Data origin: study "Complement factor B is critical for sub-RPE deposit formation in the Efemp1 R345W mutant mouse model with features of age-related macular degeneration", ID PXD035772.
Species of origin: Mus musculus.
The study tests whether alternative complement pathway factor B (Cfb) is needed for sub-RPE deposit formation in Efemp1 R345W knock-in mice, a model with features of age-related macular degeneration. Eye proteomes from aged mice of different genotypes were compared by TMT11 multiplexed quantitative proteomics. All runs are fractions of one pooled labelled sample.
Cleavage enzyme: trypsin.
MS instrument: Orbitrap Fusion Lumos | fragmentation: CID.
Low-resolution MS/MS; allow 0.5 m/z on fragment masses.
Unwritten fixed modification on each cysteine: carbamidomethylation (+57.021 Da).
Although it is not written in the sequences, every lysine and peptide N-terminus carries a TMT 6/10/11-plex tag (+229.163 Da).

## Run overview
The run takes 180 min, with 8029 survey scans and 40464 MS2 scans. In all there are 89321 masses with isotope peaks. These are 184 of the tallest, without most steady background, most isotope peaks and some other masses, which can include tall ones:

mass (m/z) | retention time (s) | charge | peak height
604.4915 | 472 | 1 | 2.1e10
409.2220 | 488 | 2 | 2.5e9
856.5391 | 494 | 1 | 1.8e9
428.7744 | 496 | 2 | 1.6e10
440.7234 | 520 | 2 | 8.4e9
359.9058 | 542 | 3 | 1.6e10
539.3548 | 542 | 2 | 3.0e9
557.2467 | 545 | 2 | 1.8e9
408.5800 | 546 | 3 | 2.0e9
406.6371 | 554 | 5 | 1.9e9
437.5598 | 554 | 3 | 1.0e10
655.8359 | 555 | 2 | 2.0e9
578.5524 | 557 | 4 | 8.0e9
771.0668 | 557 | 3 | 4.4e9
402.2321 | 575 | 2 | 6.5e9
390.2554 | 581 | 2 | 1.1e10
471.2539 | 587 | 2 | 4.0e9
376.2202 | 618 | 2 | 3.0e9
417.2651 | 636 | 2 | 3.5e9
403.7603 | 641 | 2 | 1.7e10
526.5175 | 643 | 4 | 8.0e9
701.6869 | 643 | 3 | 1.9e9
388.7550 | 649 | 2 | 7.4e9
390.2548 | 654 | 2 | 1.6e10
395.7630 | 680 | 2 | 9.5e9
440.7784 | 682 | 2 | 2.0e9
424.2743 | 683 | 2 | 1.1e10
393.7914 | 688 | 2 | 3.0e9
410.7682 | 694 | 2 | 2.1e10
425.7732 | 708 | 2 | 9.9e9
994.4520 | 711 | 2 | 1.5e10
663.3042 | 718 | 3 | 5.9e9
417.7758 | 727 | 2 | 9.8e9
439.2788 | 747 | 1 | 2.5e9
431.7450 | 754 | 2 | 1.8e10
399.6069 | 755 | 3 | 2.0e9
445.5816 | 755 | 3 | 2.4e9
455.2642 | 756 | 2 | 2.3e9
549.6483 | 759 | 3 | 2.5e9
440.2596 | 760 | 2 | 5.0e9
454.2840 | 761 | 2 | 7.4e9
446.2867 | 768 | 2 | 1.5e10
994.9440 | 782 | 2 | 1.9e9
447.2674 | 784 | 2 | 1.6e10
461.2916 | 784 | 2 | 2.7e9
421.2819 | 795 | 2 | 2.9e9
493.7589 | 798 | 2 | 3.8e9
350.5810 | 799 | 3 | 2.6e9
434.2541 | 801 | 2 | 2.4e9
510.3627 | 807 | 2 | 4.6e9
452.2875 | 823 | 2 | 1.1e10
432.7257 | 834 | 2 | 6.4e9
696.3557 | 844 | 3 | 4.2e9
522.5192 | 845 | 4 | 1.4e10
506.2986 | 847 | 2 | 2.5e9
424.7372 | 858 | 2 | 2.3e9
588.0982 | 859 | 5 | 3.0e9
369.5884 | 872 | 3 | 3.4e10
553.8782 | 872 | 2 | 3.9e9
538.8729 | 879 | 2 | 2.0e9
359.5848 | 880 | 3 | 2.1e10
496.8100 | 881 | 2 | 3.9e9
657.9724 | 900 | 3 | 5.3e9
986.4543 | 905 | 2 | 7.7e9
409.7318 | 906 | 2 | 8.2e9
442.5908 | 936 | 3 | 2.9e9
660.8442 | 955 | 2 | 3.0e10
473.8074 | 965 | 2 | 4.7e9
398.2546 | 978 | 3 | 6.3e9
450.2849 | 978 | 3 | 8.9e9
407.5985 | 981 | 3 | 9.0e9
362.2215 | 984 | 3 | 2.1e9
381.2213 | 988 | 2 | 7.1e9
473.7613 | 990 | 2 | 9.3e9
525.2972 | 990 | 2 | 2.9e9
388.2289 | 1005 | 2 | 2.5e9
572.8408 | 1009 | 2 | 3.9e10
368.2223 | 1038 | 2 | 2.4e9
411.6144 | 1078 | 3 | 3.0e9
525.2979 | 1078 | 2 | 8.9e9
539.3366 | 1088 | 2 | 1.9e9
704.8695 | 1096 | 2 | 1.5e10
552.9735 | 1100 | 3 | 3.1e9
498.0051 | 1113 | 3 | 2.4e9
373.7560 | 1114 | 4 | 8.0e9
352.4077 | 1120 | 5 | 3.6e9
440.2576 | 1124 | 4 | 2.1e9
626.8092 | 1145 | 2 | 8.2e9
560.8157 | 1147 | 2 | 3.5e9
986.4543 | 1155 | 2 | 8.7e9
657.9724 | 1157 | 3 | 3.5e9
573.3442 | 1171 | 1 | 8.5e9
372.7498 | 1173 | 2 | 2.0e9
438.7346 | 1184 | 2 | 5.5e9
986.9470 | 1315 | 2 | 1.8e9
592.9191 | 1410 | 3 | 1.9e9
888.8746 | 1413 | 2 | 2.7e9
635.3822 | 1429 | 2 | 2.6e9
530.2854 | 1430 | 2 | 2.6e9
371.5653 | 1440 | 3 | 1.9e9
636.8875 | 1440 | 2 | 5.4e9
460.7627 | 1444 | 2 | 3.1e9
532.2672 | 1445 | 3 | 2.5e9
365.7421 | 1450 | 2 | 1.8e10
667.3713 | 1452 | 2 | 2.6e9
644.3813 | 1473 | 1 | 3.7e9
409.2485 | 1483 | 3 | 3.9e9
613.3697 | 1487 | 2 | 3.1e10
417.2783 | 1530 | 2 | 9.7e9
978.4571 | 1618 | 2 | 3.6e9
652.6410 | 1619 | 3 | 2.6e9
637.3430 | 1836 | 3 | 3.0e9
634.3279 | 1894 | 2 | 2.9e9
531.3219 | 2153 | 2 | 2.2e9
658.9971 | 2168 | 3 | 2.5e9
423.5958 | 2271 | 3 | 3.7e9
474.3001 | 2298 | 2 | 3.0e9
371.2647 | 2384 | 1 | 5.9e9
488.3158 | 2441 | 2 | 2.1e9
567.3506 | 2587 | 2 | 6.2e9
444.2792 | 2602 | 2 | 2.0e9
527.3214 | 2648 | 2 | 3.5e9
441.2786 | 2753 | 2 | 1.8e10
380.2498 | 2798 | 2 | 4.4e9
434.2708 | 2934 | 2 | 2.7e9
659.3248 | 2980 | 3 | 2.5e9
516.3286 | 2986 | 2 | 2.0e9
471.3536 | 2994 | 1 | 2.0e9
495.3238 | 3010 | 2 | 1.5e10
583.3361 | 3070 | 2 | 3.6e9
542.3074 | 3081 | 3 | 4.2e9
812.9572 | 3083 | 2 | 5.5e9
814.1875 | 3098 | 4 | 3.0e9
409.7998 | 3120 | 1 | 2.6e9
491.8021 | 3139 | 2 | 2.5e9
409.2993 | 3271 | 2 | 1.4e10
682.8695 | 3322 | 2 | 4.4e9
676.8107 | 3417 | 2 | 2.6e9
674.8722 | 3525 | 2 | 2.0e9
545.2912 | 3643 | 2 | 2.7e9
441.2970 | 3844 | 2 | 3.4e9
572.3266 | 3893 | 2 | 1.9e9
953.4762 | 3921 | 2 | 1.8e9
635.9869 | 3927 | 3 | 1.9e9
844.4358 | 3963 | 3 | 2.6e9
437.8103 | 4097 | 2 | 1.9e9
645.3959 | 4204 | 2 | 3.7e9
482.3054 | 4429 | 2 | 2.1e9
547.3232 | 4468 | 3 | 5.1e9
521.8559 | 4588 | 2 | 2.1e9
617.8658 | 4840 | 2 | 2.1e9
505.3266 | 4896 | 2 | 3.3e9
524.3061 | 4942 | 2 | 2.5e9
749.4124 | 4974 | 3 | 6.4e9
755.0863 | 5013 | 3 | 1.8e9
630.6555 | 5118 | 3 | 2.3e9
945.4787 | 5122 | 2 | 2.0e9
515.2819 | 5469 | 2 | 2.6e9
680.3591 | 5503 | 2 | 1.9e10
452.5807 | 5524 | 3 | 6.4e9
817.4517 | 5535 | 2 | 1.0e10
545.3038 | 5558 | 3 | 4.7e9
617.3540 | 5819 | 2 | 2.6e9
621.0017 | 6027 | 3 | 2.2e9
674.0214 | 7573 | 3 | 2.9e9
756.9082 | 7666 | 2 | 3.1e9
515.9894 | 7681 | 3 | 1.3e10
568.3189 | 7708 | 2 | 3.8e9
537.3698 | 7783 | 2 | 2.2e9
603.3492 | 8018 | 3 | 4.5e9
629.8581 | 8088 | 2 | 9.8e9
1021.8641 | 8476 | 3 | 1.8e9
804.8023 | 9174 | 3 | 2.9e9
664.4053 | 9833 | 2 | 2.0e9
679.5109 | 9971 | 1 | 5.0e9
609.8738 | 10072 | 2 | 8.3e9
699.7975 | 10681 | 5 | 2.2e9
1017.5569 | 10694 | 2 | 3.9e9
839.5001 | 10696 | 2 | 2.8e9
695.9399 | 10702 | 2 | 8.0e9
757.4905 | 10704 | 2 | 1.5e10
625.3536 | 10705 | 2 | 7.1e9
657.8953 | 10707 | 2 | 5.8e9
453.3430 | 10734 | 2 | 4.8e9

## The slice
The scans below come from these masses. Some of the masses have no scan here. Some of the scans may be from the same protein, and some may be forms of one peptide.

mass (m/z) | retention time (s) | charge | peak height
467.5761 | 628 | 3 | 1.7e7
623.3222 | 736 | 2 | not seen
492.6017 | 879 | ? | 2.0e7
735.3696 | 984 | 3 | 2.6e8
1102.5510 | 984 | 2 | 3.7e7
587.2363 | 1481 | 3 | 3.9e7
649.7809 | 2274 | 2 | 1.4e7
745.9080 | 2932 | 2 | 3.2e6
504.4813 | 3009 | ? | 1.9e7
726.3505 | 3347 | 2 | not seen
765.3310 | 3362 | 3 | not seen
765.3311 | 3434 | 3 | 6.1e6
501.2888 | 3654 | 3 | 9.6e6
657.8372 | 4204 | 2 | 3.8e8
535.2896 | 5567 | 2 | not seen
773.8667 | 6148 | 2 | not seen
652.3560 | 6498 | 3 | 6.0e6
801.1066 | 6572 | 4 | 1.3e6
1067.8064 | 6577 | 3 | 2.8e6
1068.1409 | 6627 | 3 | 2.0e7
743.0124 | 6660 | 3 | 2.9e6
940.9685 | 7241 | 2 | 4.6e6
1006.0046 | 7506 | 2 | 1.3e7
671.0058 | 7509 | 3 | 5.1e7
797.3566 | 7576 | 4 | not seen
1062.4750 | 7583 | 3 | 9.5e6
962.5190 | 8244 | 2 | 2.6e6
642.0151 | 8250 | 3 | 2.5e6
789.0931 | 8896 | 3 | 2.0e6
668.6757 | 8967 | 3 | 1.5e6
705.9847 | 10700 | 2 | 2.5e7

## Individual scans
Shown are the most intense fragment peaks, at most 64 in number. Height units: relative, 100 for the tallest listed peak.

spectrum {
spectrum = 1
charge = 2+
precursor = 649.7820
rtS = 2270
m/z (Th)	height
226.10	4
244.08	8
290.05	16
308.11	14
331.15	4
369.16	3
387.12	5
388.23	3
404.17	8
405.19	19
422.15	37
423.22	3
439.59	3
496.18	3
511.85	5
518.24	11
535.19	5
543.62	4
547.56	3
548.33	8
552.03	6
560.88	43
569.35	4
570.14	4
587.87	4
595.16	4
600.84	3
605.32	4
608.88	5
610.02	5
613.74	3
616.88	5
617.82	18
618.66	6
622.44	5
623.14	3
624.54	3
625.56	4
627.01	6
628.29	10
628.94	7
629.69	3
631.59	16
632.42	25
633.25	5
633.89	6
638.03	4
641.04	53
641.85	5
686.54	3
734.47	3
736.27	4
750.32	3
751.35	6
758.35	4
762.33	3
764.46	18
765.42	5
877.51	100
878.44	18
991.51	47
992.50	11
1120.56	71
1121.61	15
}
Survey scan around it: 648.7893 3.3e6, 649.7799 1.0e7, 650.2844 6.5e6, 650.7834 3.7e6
What it could be:
- TGCTDINEC | very high, 99%
Matched peaks:
y2-18: 290.05
y2: 308.11
b2: 388.23
y3-18: 404.17
y3-17: 405.19
y3: 422.15
y3 iso1: 423.22
y4-17: 518.24
y4: 535.19
b3: 548.33
p-18^2: 641.04
y6: 751.35
b5: 764.46
b5 iso1: 765.42
b6: 877.51
b6 iso1: 878.44
b7: 991.51
b7 iso1: 992.50
b8: 1120.56
b8 iso1: 1121.61

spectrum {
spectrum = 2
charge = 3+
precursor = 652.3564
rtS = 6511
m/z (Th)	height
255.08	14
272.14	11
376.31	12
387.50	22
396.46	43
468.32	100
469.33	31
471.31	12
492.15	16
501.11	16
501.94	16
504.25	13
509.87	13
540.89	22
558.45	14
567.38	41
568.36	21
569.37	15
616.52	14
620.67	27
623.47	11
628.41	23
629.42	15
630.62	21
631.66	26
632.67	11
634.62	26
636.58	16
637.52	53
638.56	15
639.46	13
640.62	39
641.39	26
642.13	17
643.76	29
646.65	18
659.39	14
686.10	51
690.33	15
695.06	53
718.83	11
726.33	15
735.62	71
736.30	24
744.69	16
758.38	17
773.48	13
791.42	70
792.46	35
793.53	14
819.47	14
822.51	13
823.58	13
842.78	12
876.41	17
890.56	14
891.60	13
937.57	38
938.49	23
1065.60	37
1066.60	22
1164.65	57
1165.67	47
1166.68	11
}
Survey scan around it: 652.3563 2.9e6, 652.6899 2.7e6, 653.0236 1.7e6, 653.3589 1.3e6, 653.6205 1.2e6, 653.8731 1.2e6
What it could be:
- IQSTYDQVHSVPVPR | very high, 99%
Matched peaks:
y2: 272.14
y7^2: 396.46
y4: 468.32
y4 iso1: 469.33
b2: 471.31
y9^2: 509.87
b3 or y10-18^2: 558.45
y5: 567.38
p-18^3: 646.65
b4: 659.39
b10-18^2: 686.10
b10^2: 695.06
b11-18^2: 735.62
b11^2: 744.69
y7-18: 773.48
y7: 791.42
y7 iso1: 792.46
b5: 822.51
b13^2: 842.78
y8: 890.56
b6: 937.57
b6 iso1: 938.49
b7: 1065.60
b7 iso1: 1066.60
b8: 1164.65
b8 iso1: 1165.67

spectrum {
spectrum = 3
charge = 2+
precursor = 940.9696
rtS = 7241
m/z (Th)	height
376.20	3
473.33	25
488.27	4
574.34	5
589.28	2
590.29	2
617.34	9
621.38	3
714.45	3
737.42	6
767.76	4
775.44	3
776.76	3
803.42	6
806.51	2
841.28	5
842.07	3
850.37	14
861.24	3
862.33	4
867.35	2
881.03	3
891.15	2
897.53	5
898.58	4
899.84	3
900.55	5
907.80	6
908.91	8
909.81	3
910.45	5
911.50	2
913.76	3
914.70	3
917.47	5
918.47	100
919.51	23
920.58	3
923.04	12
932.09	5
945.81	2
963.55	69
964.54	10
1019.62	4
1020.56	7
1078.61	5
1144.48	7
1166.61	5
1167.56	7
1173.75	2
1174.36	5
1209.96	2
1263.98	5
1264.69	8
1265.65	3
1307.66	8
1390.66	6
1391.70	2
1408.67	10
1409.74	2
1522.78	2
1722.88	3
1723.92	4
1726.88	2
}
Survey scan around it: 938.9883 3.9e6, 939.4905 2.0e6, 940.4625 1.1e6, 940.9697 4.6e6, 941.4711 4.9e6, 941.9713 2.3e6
What it could be:
- EEEWDPEYTPK | very high, 99%
Matched peaks:
y1: 376.20
y2: 473.33
b2: 488.27
y3: 574.34
a3: 589.28
b3: 617.34
y4: 737.42
a4: 775.44
b4: 803.42
b5-18: 900.55
b5: 918.47
b5 iso1: 919.51
p-18^2: 932.09
y6: 963.55
y6 iso1: 964.54
y7: 1078.61
b7: 1144.48
y8: 1264.69
y8 iso1: 1265.65
b8: 1307.66
b9-18: 1390.66
b9-18 iso1: 1391.70
b9: 1408.67
b9 iso1: 1409.74
y10: 1522.78

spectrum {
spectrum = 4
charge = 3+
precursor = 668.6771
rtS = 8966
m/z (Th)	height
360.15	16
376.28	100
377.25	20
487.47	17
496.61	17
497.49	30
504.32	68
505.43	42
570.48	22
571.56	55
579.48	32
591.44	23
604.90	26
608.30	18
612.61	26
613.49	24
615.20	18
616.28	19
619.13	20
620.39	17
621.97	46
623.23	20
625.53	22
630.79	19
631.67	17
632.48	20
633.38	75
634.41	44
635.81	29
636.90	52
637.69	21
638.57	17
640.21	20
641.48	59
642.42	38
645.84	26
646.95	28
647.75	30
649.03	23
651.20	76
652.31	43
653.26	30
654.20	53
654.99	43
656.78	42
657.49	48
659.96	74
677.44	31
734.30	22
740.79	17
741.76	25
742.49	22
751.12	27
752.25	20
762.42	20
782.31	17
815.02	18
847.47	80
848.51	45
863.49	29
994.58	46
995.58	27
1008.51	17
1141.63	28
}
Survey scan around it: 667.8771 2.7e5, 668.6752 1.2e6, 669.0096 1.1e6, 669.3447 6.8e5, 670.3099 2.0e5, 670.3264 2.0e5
What it could be:
- FGGQDIFM(ox)TEEQK | very high, 99%
Matched peaks:
y1: 376.28
y2: 504.32
b8^2: 571.56
y7^2: 579.48
b9^2: 621.97
y3: 633.38
y8^2: 635.81
b10-18^2: 677.44
b5: 734.30
b11^2: 751.12
y4: 762.42
b6: 847.47
b6 iso1: 848.51
y5: 863.49
b7: 994.58
b7 iso1: 995.58
b8: 1141.63

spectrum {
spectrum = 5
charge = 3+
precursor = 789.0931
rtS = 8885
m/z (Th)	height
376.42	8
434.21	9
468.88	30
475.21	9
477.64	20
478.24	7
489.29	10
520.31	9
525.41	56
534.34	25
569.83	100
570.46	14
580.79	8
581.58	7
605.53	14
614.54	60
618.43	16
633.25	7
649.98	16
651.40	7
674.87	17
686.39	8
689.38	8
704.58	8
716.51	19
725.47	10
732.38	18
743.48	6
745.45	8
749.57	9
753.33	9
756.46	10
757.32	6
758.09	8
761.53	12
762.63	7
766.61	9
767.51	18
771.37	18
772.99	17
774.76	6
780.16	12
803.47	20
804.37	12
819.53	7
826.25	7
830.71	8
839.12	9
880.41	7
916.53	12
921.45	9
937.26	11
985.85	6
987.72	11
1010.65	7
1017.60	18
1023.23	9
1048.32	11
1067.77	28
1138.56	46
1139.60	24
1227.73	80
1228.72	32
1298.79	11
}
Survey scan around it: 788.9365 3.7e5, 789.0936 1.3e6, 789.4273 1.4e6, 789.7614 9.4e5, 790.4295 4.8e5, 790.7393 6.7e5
What it could be:
- AEHANDSLAPITLNTITAAGR | very high, 99%
Matched peaks:
b6^2: 434.21
y5: 475.21
b8-18^2: 525.41
b8^2: 534.34
b9^2: 569.83
y12-18^2: 605.53
y12^2: 614.54
b10^2: 618.43
y13^2: 649.98
b11^2: 674.87
y7: 689.38
b12-18^2: 716.51
b12^2: 725.47
b13-18^2: 772.99
y8: 803.47
y8 iso1: 804.37
b14^2: 839.12
b15-18^2: 880.41
y9: 916.53
b17-18^2: 987.72
y10: 1017.60
b18-18^2: 1023.23
b19^2: 1067.77
b9: 1138.56
b9 iso1: 1139.60
y12: 1227.73
y12 iso1: 1228.72
y13: 1298.79

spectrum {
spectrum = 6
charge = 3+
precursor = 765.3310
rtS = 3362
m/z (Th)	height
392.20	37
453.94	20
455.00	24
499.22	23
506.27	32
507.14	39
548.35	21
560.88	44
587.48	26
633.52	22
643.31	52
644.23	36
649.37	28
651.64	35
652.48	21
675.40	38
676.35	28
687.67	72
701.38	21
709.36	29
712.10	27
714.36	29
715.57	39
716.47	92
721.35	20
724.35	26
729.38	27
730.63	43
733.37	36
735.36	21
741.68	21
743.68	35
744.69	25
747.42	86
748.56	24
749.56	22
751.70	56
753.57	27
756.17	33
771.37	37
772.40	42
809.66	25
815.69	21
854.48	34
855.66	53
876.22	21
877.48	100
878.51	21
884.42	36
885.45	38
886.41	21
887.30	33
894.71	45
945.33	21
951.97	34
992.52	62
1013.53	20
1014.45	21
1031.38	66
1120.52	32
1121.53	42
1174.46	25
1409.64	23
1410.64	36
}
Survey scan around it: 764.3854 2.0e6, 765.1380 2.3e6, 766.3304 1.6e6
What it could be:
- TGCTDIN(deam)ECEIGAHNCGR | moderate, 75%
- TGCTDINECEIGAHN(deam)CGR | very low, 20%
The peaks do not settle the modification site.
Matched peaks under the best match:
y3: 392.20
y4: 506.27
y9^2: 507.14
b3: 548.35
y10^2: 587.48
y5: 643.31
b4: 649.37
y11^2: 651.64
y12^2: 709.36
y6: 714.36
b11-18^2: 753.57
y7: 771.37
b6: 877.48
b6 iso1: 878.51
y8: 884.42
b15^2: 951.97
b7: 992.52
y9: 1013.53
b8: 1121.53
b10: 1410.64

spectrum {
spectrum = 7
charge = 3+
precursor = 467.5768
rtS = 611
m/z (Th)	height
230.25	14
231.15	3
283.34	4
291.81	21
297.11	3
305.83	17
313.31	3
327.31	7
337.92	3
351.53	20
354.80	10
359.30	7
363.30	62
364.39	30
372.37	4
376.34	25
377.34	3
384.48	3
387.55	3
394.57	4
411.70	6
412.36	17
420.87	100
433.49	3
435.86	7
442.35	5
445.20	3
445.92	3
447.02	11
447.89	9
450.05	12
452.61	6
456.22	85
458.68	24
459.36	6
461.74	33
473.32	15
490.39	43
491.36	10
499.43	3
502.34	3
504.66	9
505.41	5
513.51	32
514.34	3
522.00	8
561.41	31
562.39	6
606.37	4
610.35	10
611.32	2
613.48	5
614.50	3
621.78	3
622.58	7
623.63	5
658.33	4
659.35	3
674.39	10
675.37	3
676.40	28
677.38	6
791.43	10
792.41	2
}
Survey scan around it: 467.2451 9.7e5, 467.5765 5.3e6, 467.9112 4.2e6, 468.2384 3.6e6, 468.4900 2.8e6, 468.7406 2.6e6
What it could be:
- ENHDDANK | very high, 99%
Matched peaks:
b3^2: 305.83
b4^2: 363.30
y1: 376.34
y1 iso1: 377.34
b5^2: 420.87
b6^2: 456.22
p-18^3: 461.74
b2: 473.32
y2: 490.39
y2 iso1: 491.36
b7^2: 513.51
y7^2: 522.00
y3: 561.41
y3 iso1: 562.39
b3: 610.35
b3 iso1: 611.32
y4: 676.40
y4 iso1: 677.38
y5: 791.43
y5 iso1: 792.41

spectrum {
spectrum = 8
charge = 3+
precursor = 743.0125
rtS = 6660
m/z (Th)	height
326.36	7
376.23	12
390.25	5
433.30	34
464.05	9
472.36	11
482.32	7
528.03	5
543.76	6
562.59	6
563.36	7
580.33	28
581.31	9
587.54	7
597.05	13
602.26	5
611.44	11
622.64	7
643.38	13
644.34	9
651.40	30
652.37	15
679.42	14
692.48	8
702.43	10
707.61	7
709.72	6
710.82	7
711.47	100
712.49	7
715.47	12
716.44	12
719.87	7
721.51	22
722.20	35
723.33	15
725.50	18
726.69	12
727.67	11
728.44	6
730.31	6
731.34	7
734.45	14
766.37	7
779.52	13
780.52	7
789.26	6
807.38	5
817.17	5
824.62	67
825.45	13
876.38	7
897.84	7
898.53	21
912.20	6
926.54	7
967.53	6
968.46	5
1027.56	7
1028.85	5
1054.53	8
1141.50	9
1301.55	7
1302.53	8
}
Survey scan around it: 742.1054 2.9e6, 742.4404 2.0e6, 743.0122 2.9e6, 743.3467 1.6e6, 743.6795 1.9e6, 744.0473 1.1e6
What it could be:
- GLYEDCSSCFQAM(ox)GK | very high, 99%
Matched peaks:
y4^2: 326.36
y1: 376.23
y5^2: 390.25
y2: 433.30
y6^2: 464.05
y7^2: 543.76
b3: 563.36
y3: 580.33
y3 iso1: 581.31
y4: 651.40
y4 iso1: 652.37
b4: 692.48
y10^2: 710.82
y5: 779.52
y5 iso1: 780.52
b5: 807.38
b12^2: 824.62
b13^2: 897.84
y6: 926.54
b6: 967.53
b7: 1054.53
b8: 1141.50
b9: 1301.55

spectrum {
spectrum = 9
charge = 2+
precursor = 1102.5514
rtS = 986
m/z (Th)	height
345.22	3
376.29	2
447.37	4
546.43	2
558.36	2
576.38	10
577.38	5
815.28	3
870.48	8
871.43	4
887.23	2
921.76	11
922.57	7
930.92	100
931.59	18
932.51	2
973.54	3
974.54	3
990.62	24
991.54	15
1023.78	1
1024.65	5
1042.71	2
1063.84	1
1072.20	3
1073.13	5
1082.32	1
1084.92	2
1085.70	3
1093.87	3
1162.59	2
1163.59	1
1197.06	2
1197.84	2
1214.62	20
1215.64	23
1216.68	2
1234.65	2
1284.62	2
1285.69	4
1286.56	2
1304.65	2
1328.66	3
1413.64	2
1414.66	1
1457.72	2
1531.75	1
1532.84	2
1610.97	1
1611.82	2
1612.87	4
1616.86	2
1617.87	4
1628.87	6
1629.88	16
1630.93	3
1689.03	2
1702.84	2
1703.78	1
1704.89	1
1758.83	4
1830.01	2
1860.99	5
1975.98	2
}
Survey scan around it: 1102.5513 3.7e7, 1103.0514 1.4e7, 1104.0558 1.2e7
What it could be:
- DSRPSQAAGDNQGDEAK | very high, 99%
Matched peaks:
b1: 345.22
y1: 376.29
y2: 447.37
y3-18: 558.36
y3: 576.38
b15-18^2: 870.48
y16-18^2: 921.76
y16^2: 930.92
y7-17: 973.54
y7: 990.62
y7 iso1: 991.54
b8-18: 1024.65
y9: 1162.59
y9 iso1: 1163.59
b10: 1214.62
y10-18: 1215.64
y11: 1304.65
b11: 1328.66
b14-17: 1611.82
b14: 1628.87

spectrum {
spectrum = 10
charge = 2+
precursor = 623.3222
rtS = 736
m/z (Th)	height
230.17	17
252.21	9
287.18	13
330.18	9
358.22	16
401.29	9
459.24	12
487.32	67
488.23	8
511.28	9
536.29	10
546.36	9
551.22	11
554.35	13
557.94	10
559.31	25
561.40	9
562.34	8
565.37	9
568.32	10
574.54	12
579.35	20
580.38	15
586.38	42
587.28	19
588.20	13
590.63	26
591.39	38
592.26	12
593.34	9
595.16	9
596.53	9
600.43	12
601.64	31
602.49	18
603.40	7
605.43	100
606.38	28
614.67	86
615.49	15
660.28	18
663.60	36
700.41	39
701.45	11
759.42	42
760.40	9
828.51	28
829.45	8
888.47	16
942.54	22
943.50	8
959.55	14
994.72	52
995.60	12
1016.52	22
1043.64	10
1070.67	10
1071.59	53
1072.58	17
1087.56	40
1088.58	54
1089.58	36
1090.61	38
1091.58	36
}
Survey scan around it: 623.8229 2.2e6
What it could be:
- GAEVNQNER | very high, 99%
Matched peaks:
b1 or y2-17: 287.18
b2: 358.22
a3: 459.24
b3: 487.32
b3 iso1: 488.23
y4: 546.36
b4-18: 568.32
b4: 586.38
b4 iso1: 587.28
p-18^2: 614.67
y5: 660.28
b5: 700.41
b5 iso1: 701.45
y6: 759.42
y6 iso1: 760.40
b6: 828.51
b6 iso1: 829.45
y7: 888.47
b7: 942.54
b7 iso1: 943.50
y8: 959.55
b8: 1071.59
b8 iso1: 1072.58

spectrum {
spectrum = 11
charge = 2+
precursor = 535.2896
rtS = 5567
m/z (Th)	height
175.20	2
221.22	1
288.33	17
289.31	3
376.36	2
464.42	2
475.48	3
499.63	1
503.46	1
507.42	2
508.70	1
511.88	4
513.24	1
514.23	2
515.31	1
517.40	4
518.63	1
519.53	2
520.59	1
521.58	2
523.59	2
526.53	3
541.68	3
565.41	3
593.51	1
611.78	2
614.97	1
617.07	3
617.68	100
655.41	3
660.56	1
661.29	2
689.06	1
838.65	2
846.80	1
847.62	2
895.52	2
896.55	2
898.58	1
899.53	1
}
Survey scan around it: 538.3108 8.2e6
What it could be: unknown

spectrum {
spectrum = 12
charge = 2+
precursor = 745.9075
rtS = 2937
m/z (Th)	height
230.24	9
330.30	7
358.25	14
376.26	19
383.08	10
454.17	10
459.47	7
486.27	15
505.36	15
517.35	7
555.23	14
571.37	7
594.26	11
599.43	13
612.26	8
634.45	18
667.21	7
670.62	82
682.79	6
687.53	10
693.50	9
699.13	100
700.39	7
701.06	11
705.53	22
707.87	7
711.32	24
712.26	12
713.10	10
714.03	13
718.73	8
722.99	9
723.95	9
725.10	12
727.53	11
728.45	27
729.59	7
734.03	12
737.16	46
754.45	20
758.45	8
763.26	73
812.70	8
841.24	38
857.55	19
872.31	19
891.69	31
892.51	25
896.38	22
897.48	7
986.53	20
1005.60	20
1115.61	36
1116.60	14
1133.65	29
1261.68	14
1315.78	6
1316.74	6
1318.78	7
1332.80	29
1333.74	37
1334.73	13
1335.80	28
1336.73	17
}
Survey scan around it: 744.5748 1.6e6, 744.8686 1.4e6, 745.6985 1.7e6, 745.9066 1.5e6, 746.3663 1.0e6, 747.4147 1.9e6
What it could be:
- QQLEEEEK | very high, 99%
Matched peaks:
a1: 330.30
b1: 358.25
y1: 376.26
b2: 486.27
y2: 505.36
a3: 571.37
b3: 599.43
y3: 634.45
a4: 700.39
b4: 728.45
b4 iso1: 729.59
p-18^2: 737.16
y4: 763.26
b5: 857.55
y5: 892.51
b6: 986.53
y6: 1005.60
b7: 1115.61
y7: 1133.65

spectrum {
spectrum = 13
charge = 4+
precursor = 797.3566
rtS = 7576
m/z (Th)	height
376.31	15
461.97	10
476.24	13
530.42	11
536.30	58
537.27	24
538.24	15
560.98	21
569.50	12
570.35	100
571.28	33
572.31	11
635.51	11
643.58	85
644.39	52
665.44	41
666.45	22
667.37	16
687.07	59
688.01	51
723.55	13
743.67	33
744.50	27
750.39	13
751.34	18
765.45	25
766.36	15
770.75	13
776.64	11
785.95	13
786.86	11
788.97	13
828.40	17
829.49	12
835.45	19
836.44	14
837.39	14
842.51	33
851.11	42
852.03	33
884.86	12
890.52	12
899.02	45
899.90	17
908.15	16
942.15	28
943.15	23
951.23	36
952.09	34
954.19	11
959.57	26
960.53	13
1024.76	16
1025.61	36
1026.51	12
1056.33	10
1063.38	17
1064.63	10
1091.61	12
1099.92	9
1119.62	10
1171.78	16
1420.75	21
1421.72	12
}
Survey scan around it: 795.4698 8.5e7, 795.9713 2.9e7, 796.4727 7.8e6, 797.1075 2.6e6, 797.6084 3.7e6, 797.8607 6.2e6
What it could be:
- GGPEPPASSEMDDN(deam)SLSPEACYECK | moderate, 75%
- GGPEPPASSEMDDNSLSPEACYECK picked at isotope +1 | very low, 15%
The 1 Da shift has two readings: isotope or deamidation.
Matched peaks under the best match:
y1: 376.31
y6^2: 530.42
y2: 536.30
y2 iso1: 537.27
b4: 570.35
b4 iso1: 571.28
y8^2: 643.58
y3: 665.44
y3 iso1: 666.45
y9^2: 687.07
y10^2: 743.67
b13^2: 750.39
y4: 828.40
b7: 835.45
b15-18^2: 842.51
b15^2: 851.11
b16-18^2: 899.02
b16^2: 908.15
y14^2: 959.57
b19^2: 1064.63
b20^2: 1099.92

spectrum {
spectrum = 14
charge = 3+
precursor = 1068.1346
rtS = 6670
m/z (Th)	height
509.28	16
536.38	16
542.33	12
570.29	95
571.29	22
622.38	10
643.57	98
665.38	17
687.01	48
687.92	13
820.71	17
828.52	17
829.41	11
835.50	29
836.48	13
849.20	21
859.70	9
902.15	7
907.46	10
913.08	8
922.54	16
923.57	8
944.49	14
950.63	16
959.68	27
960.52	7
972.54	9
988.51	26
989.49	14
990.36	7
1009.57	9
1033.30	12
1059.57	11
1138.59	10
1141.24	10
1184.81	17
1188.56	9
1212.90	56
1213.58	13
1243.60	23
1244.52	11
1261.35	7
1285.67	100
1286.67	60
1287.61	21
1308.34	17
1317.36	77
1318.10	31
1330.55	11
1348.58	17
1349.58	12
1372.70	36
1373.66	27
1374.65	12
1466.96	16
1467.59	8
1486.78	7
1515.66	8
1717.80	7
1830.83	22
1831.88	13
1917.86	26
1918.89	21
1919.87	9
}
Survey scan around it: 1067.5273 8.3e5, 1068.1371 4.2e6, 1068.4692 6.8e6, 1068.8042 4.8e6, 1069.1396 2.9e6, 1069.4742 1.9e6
What it could be:
- GGPEPPASSEM(ox)DDN(deam)SLSPEACYECK | high, 90%
Matched peaks:
y2: 536.38
a4: 542.33
b4: 570.29
b4 iso1: 571.29
y8^2 or b11^2: 643.57
y3: 665.38
y9^2: 687.01
y4: 828.52
y4 iso1: 829.41
b7: 835.50
b7 iso1: 836.48
b15^2: 859.70
y13^2: 902.15
b8: 922.54
b8 iso1: 923.57
b17-18^2 or y14-18^2: 950.63
y14^2 or b17^2: 959.68
y5: 988.51
y5 iso1: 989.49
b9: 1009.57
y15^2: 1033.30
y6: 1059.57
b10: 1138.59
y17^2: 1141.24
y18^2: 1184.81
y7: 1188.56
b11 or y8: 1285.67
y21^2: 1317.36
y9: 1372.70
y9 iso1: 1373.66
b13: 1515.66
b15: 1717.80
b16: 1830.83
b16 iso1: 1831.88
y14 or b17: 1917.86

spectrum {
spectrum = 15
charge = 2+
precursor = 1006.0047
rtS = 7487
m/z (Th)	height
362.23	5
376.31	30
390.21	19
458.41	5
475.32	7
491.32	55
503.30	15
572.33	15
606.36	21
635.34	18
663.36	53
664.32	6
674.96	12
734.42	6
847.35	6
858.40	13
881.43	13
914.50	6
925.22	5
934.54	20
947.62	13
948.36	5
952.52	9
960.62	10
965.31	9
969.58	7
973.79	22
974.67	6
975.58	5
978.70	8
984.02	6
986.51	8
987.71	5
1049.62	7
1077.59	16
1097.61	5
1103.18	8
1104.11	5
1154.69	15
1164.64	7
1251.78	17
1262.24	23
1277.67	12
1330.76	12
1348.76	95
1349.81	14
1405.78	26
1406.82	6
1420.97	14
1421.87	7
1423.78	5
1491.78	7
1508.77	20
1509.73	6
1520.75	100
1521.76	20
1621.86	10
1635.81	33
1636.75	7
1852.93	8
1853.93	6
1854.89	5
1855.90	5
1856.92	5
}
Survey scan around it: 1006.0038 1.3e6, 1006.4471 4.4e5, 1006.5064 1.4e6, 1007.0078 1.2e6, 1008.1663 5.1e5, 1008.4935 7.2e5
What it could be:
- CICPPGYSLQN(deam)DK | very high, 99%
Matched peaks:
a1: 362.23
y1: 376.31
b1: 390.21
a2: 475.32
y2: 491.32
b2: 503.30
y3: 606.36
a3: 635.34
b3: 663.36
b3 iso1: 664.32
y10^2: 674.96
y4: 734.42
b6: 914.50
y6: 934.54
a7: 1049.62
b7: 1077.59
y7: 1097.61
y8: 1154.69
b8: 1164.64
y9: 1251.78
b9: 1277.67
y10-18: 1330.76
y10: 1348.76
y10 iso1: 1349.81
b10: 1405.78
b10 iso1: 1406.82
y11-17: 1491.78
y11: 1508.77
y11 iso1: 1509.73
b11: 1520.75
b11 iso1: 1521.76
y12: 1621.86
b12: 1635.81
b12 iso1: 1636.75

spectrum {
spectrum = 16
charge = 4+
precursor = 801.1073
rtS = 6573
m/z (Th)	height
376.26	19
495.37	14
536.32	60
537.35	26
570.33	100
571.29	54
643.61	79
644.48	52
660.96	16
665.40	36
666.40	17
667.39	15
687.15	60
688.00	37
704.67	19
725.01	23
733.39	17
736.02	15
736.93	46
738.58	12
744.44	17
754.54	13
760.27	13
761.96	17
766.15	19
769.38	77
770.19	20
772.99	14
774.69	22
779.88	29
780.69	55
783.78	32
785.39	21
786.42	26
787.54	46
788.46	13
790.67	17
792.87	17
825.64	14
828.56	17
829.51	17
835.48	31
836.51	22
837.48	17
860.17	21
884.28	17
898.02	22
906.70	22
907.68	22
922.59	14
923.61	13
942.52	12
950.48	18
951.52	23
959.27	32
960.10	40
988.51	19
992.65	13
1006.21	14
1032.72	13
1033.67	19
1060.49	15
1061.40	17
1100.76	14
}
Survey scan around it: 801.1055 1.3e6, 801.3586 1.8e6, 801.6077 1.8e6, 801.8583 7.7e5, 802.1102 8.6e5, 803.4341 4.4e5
Against scan 14, this peptide measures about 0.98 Da lighter. Shared peaks include that scan's b4, b7, b8, y2, y3, y4 and y5.
What it could be:
- GGPEPPASSEM(ox)DDNSLSPEACYECK | very high, 99%
Matched peaks:
y1: 376.26
y2: 536.32
y2 iso1: 537.35
b4: 570.33
y8^2 or b11^2: 643.61
y3: 665.40
y3 iso1: 666.40
y4: 828.56
b7: 835.48
b8: 922.59
y14^2 or b17^2: 959.27
y5: 988.51
y15^2: 1032.72

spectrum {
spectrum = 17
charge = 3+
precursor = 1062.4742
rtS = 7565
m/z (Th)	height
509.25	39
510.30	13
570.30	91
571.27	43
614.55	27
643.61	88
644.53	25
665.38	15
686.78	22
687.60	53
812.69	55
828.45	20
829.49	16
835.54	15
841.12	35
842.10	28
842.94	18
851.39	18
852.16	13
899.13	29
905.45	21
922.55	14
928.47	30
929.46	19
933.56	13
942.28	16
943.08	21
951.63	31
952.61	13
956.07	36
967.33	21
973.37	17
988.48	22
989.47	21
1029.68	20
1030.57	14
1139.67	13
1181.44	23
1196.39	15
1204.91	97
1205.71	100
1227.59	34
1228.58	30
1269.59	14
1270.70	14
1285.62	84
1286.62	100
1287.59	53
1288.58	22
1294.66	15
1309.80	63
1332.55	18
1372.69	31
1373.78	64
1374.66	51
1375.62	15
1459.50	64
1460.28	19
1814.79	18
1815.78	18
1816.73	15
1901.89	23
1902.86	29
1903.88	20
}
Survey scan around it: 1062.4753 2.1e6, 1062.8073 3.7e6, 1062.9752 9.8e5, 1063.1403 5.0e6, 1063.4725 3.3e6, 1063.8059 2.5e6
Compared with scan 16, this peptide measures about 16.00 Da lighter. Shared peaks include that scan's b4, b7, b8, y3, y4 and y5.
What it could be:
- GGPEPPASSEMDDNSLSPEACYECK | high, 90%
Matched peaks:
b4: 570.30
b4 iso1: 571.27
y8^2: 643.61
y3: 665.38
y9^2: 686.78
y4: 828.45
b7: 835.54
b8: 922.55
y5: 988.48
b11: 1269.59
b11 iso1: 1270.70
y8: 1285.62
y9: 1372.69

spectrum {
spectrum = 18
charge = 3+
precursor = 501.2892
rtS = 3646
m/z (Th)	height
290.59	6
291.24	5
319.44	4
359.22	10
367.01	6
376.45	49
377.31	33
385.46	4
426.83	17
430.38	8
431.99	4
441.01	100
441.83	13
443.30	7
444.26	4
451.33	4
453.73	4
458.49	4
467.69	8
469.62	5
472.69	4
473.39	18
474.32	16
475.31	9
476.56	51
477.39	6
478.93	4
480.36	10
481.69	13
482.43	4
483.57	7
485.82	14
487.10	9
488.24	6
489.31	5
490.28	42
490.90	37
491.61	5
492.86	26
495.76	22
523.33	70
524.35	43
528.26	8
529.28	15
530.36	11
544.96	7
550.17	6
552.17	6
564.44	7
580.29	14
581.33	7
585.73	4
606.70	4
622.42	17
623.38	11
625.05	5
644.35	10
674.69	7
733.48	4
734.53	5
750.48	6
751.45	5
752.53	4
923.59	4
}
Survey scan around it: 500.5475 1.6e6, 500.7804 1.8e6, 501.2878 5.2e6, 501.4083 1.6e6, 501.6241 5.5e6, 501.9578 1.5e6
What it could be:
- NVHGDQVFK | very high, 99%
Matched peaks:
y1-17: 359.22
b6^2: 441.01
b2: 443.30
b7^2: 490.28
y2: 523.33
b3: 580.29
b3 iso1: 581.33
y3: 622.42
y4: 750.48

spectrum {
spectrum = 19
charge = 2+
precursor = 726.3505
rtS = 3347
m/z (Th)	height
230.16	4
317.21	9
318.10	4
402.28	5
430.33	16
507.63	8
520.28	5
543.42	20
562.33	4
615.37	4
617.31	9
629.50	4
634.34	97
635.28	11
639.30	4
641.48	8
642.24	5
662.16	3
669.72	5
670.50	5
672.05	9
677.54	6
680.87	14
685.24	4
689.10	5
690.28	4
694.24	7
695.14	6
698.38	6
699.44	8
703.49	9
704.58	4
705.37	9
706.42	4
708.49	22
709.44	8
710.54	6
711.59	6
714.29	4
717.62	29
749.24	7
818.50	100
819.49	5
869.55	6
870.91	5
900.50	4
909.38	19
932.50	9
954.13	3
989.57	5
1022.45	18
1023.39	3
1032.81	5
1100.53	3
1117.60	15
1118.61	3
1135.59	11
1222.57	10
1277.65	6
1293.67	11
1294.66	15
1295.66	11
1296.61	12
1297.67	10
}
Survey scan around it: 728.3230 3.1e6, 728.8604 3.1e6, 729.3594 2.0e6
What it could be:
- SLLCDNGQCR | very high, 99%
Matched peaks:
b1: 317.21
a2: 402.28
b2: 430.33
y4: 520.28
b3: 543.42
y5-17: 617.31
y5: 634.34
y5 iso1: 635.28
b4: 703.49
b4 iso1: 704.58
p-18^2: 717.62
b5: 818.50
b5 iso1: 819.49
y7: 909.38
b6: 932.50
b7: 989.57
y8: 1022.45
y8 iso1: 1023.39
b8-17: 1100.53
b8: 1117.60
y9: 1135.59
b9: 1277.65

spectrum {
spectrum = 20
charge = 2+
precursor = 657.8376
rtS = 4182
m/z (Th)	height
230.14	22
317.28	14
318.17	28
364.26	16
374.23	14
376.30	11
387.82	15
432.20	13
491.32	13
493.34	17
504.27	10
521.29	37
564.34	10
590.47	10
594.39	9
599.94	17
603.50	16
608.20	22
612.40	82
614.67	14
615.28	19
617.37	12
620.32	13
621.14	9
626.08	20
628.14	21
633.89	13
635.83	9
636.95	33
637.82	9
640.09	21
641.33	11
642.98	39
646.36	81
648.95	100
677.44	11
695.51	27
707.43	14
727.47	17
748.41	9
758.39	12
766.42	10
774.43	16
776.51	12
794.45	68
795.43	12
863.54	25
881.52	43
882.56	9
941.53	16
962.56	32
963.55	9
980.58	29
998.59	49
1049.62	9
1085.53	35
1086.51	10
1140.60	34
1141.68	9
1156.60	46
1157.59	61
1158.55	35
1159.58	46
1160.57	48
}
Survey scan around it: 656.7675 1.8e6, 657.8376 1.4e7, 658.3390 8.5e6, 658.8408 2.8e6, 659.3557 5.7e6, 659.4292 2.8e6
What it could be:
- SGFSSVSVCR | very high, 99%
Matched peaks:
b1: 317.28
y2-17: 318.17
b2: 374.23
a3: 493.34
y4-17 or b3-17: 504.27
y4: 521.29
y5: 620.32
p-18^2: 648.95
b5-18: 677.44
b5: 695.51
y6: 707.43
b6-18: 776.51
y7: 794.45
y7 iso1: 795.43
b7-18: 863.54
b7: 881.52
b7 iso1: 882.56
y8: 941.53
b8-18: 962.56
b8-18 iso1: 963.55
b8: 980.58
y9: 998.59
b9: 1140.60
b9 iso1: 1141.68

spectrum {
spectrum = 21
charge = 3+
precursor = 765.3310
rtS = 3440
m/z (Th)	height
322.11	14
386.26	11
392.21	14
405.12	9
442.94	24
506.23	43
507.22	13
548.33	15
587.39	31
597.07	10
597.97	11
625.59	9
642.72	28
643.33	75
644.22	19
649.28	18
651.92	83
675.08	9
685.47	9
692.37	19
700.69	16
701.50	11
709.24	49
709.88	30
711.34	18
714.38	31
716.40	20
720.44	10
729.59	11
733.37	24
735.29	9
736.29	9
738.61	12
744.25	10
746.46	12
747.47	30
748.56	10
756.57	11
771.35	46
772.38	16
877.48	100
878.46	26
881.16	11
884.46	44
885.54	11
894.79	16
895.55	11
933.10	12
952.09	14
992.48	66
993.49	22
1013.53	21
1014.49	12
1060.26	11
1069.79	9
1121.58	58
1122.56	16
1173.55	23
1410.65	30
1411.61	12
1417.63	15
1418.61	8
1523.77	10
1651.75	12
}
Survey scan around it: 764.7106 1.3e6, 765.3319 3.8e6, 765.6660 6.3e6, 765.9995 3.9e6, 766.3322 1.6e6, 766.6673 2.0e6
Compared with scan 1, this peptide measures about 995.42 Da heavier. Recurring here: that scan's b3 and b6. Shifted by that mass: that scan's y3 to 1417.63 (y12 here).
What it could be:
- TGCTDIN(deam)ECEIGAHNCGR | very high, 99%
Matched peaks:
y3: 392.21
y8^2: 442.94
y4: 506.23
b3: 548.33
y10^2: 587.39
y5: 643.33
y5 iso1: 644.22
b4: 649.28
y11^2: 651.92
y12^2: 709.24
y6: 714.38
b5-18: 746.46
y7: 771.35
y7 iso1: 772.38
b6: 877.48
b6 iso1: 878.46
y8: 884.46
y8 iso1: 885.54
b15^2: 952.09
b7: 992.48
b7 iso1: 993.49
y9: 1013.53
y9 iso1: 1014.49
b8: 1121.58
b8 iso1: 1122.56
y10: 1173.55
b10: 1410.65
b10 iso1: 1411.61
y12: 1417.63
y12 iso1: 1418.61
b11: 1523.77
b13: 1651.75

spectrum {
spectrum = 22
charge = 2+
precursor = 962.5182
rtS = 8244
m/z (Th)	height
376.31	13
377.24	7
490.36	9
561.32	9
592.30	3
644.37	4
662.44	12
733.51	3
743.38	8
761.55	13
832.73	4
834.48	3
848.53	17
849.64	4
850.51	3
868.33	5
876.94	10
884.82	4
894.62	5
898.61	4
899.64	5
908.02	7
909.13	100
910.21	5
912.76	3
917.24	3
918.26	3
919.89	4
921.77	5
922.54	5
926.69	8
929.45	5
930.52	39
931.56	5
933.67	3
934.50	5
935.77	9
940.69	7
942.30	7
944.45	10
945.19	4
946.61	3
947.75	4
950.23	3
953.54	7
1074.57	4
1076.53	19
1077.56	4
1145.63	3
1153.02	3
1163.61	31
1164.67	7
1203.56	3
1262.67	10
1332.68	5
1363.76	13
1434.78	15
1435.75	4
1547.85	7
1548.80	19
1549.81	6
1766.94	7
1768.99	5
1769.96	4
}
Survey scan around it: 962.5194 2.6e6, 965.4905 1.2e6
What it could be:
- FIATVSPEEETDK | very high, 99%
Matched peaks:
y1: 376.31
b1: 377.24
b2: 490.36
b3: 561.32
y3: 592.30
b4-18: 644.37
b4: 662.44
a5: 733.51
b5-18: 743.38
b5: 761.55
b6: 848.53
b6 iso1: 849.64
y5: 850.51
p-18^2: 953.54
b8: 1074.57
y7: 1076.53
y7 iso1: 1077.56
y8-18: 1145.63
y8: 1163.61
y8 iso1: 1164.67
b9: 1203.56
y9: 1262.67
b10: 1332.68
y10: 1363.76
y11: 1434.78
y11 iso1: 1435.75
y12: 1547.85
b12: 1548.80
b12 iso1: 1549.81

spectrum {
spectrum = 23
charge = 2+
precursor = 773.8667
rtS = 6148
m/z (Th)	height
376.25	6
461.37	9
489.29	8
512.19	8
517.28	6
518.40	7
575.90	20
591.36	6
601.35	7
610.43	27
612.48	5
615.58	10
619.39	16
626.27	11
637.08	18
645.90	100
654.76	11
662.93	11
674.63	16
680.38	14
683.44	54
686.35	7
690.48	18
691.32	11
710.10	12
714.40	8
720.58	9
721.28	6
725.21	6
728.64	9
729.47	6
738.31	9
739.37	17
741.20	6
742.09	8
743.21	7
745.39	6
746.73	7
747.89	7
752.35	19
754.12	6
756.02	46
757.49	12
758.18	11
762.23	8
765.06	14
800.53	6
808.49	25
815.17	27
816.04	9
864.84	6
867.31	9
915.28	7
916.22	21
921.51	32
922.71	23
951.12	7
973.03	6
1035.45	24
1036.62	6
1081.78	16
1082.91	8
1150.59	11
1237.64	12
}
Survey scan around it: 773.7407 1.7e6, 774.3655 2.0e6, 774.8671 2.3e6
What it could be:
- ASEYQLNDSAGY | very high, 99%
Matched peaks:
a3: 489.29
y5: 512.19
b3: 517.28
y6: 626.27
b4: 680.38
y7-18: 721.28
y7: 739.37
p-18^2: 765.06
b5: 808.49
y8: 867.31
b6: 921.51
b7: 1035.45
b7 iso1: 1036.62
b8: 1150.59
b9: 1237.64

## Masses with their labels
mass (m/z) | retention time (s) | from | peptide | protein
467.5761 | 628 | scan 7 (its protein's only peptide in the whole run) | ENHDDANK | Prune2 (rests on one peptide)
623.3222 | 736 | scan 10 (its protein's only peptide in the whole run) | GAEVNQNER | Bcar3 (rests on one peptide)
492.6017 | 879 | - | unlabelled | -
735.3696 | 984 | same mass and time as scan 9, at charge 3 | DSRPSQAAGDNQGDEAK | Thrap3
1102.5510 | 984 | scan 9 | DSRPSQAAGDNQGDEAK | Thrap3
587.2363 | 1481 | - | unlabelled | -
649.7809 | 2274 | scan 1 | TGCTDINEC | Fbn1
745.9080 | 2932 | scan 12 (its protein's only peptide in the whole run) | QQLEEEEK | Cerk (rests on one peptide)
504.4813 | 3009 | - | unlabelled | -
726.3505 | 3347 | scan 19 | SLLCDNGQCR | Fbn1
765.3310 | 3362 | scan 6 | TGCTDIN(deam)ECEIGAHNCGR (site uncertain) | Fbn1
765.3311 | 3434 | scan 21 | TGCTDIN(deam)ECEIGAHNCGR | Fbn1
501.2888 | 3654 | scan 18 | NVHGDQVFK | Ckap5
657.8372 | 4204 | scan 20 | SGFSSVSVCR | Krt6a (or a close relative)
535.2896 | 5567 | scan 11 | unlabelled | -
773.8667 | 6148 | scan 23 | ASEYQLNDSAGY | Gnat1
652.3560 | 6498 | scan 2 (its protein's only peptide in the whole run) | IQSTYDQVHSVPVPR | Abi3bp (rests on one peptide)
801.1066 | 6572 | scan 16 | GGPEPPASSEM(ox)DDNSLSPEACYECK | Fbn1
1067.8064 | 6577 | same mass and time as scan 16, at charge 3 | GGPEPPASSEM(ox)DDNSLSPEACYECK | Fbn1
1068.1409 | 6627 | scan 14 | GGPEPPASSEM(ox)DDN(deam)SLSPEACYECK | Fbn1
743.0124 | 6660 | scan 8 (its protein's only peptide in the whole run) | GLYEDCSSCFQAM(ox)GK | Glyr1 (rests on one peptide)
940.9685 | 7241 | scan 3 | EEEWDPEYTPK | Thrap3 (or a close relative)
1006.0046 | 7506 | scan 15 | CICPPGYSLQN(deam)DK | Fbn1
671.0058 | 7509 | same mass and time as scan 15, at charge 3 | CICPPGYSLQN(deam)DK | Fbn1
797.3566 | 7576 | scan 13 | GGPEPPASSEMDDN(deam)SLSPEACYECK (uncertain) | Fbn1
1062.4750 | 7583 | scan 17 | GGPEPPASSEMDDNSLSPEACYECK | Fbn1
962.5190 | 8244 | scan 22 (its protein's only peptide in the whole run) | FIATVSPEEETDK | LRWD1 (rests on one peptide)
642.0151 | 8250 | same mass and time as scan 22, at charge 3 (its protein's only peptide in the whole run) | FIATVSPEEETDK | LRWD1 (rests on one peptide)
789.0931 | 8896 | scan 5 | AEHANDSLAPITLNTITAAGR | Etfa
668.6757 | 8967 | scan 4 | FGGQDIFM(ox)TEEQK | Scn2a (or a close relative)
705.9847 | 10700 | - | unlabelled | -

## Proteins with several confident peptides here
- Scans 1, 6, 13, 14, 15, 16, 17, 19 and 21: 5 peptides of Fibrillin-1 (Fbn1, Q61554). These scans cover residues 775-784, 1320-1337, 2000-2012 and 2697-2721 of its 2873 residues.
- Scans 3 and 9: 2 peptides of Thyroid hormone receptor-associated protein 3 (Thrap3, Q569Z6). These scans cover residues 186-202 and 862-872 of its 951 residues. 1 of the peptides could also come from a close relative.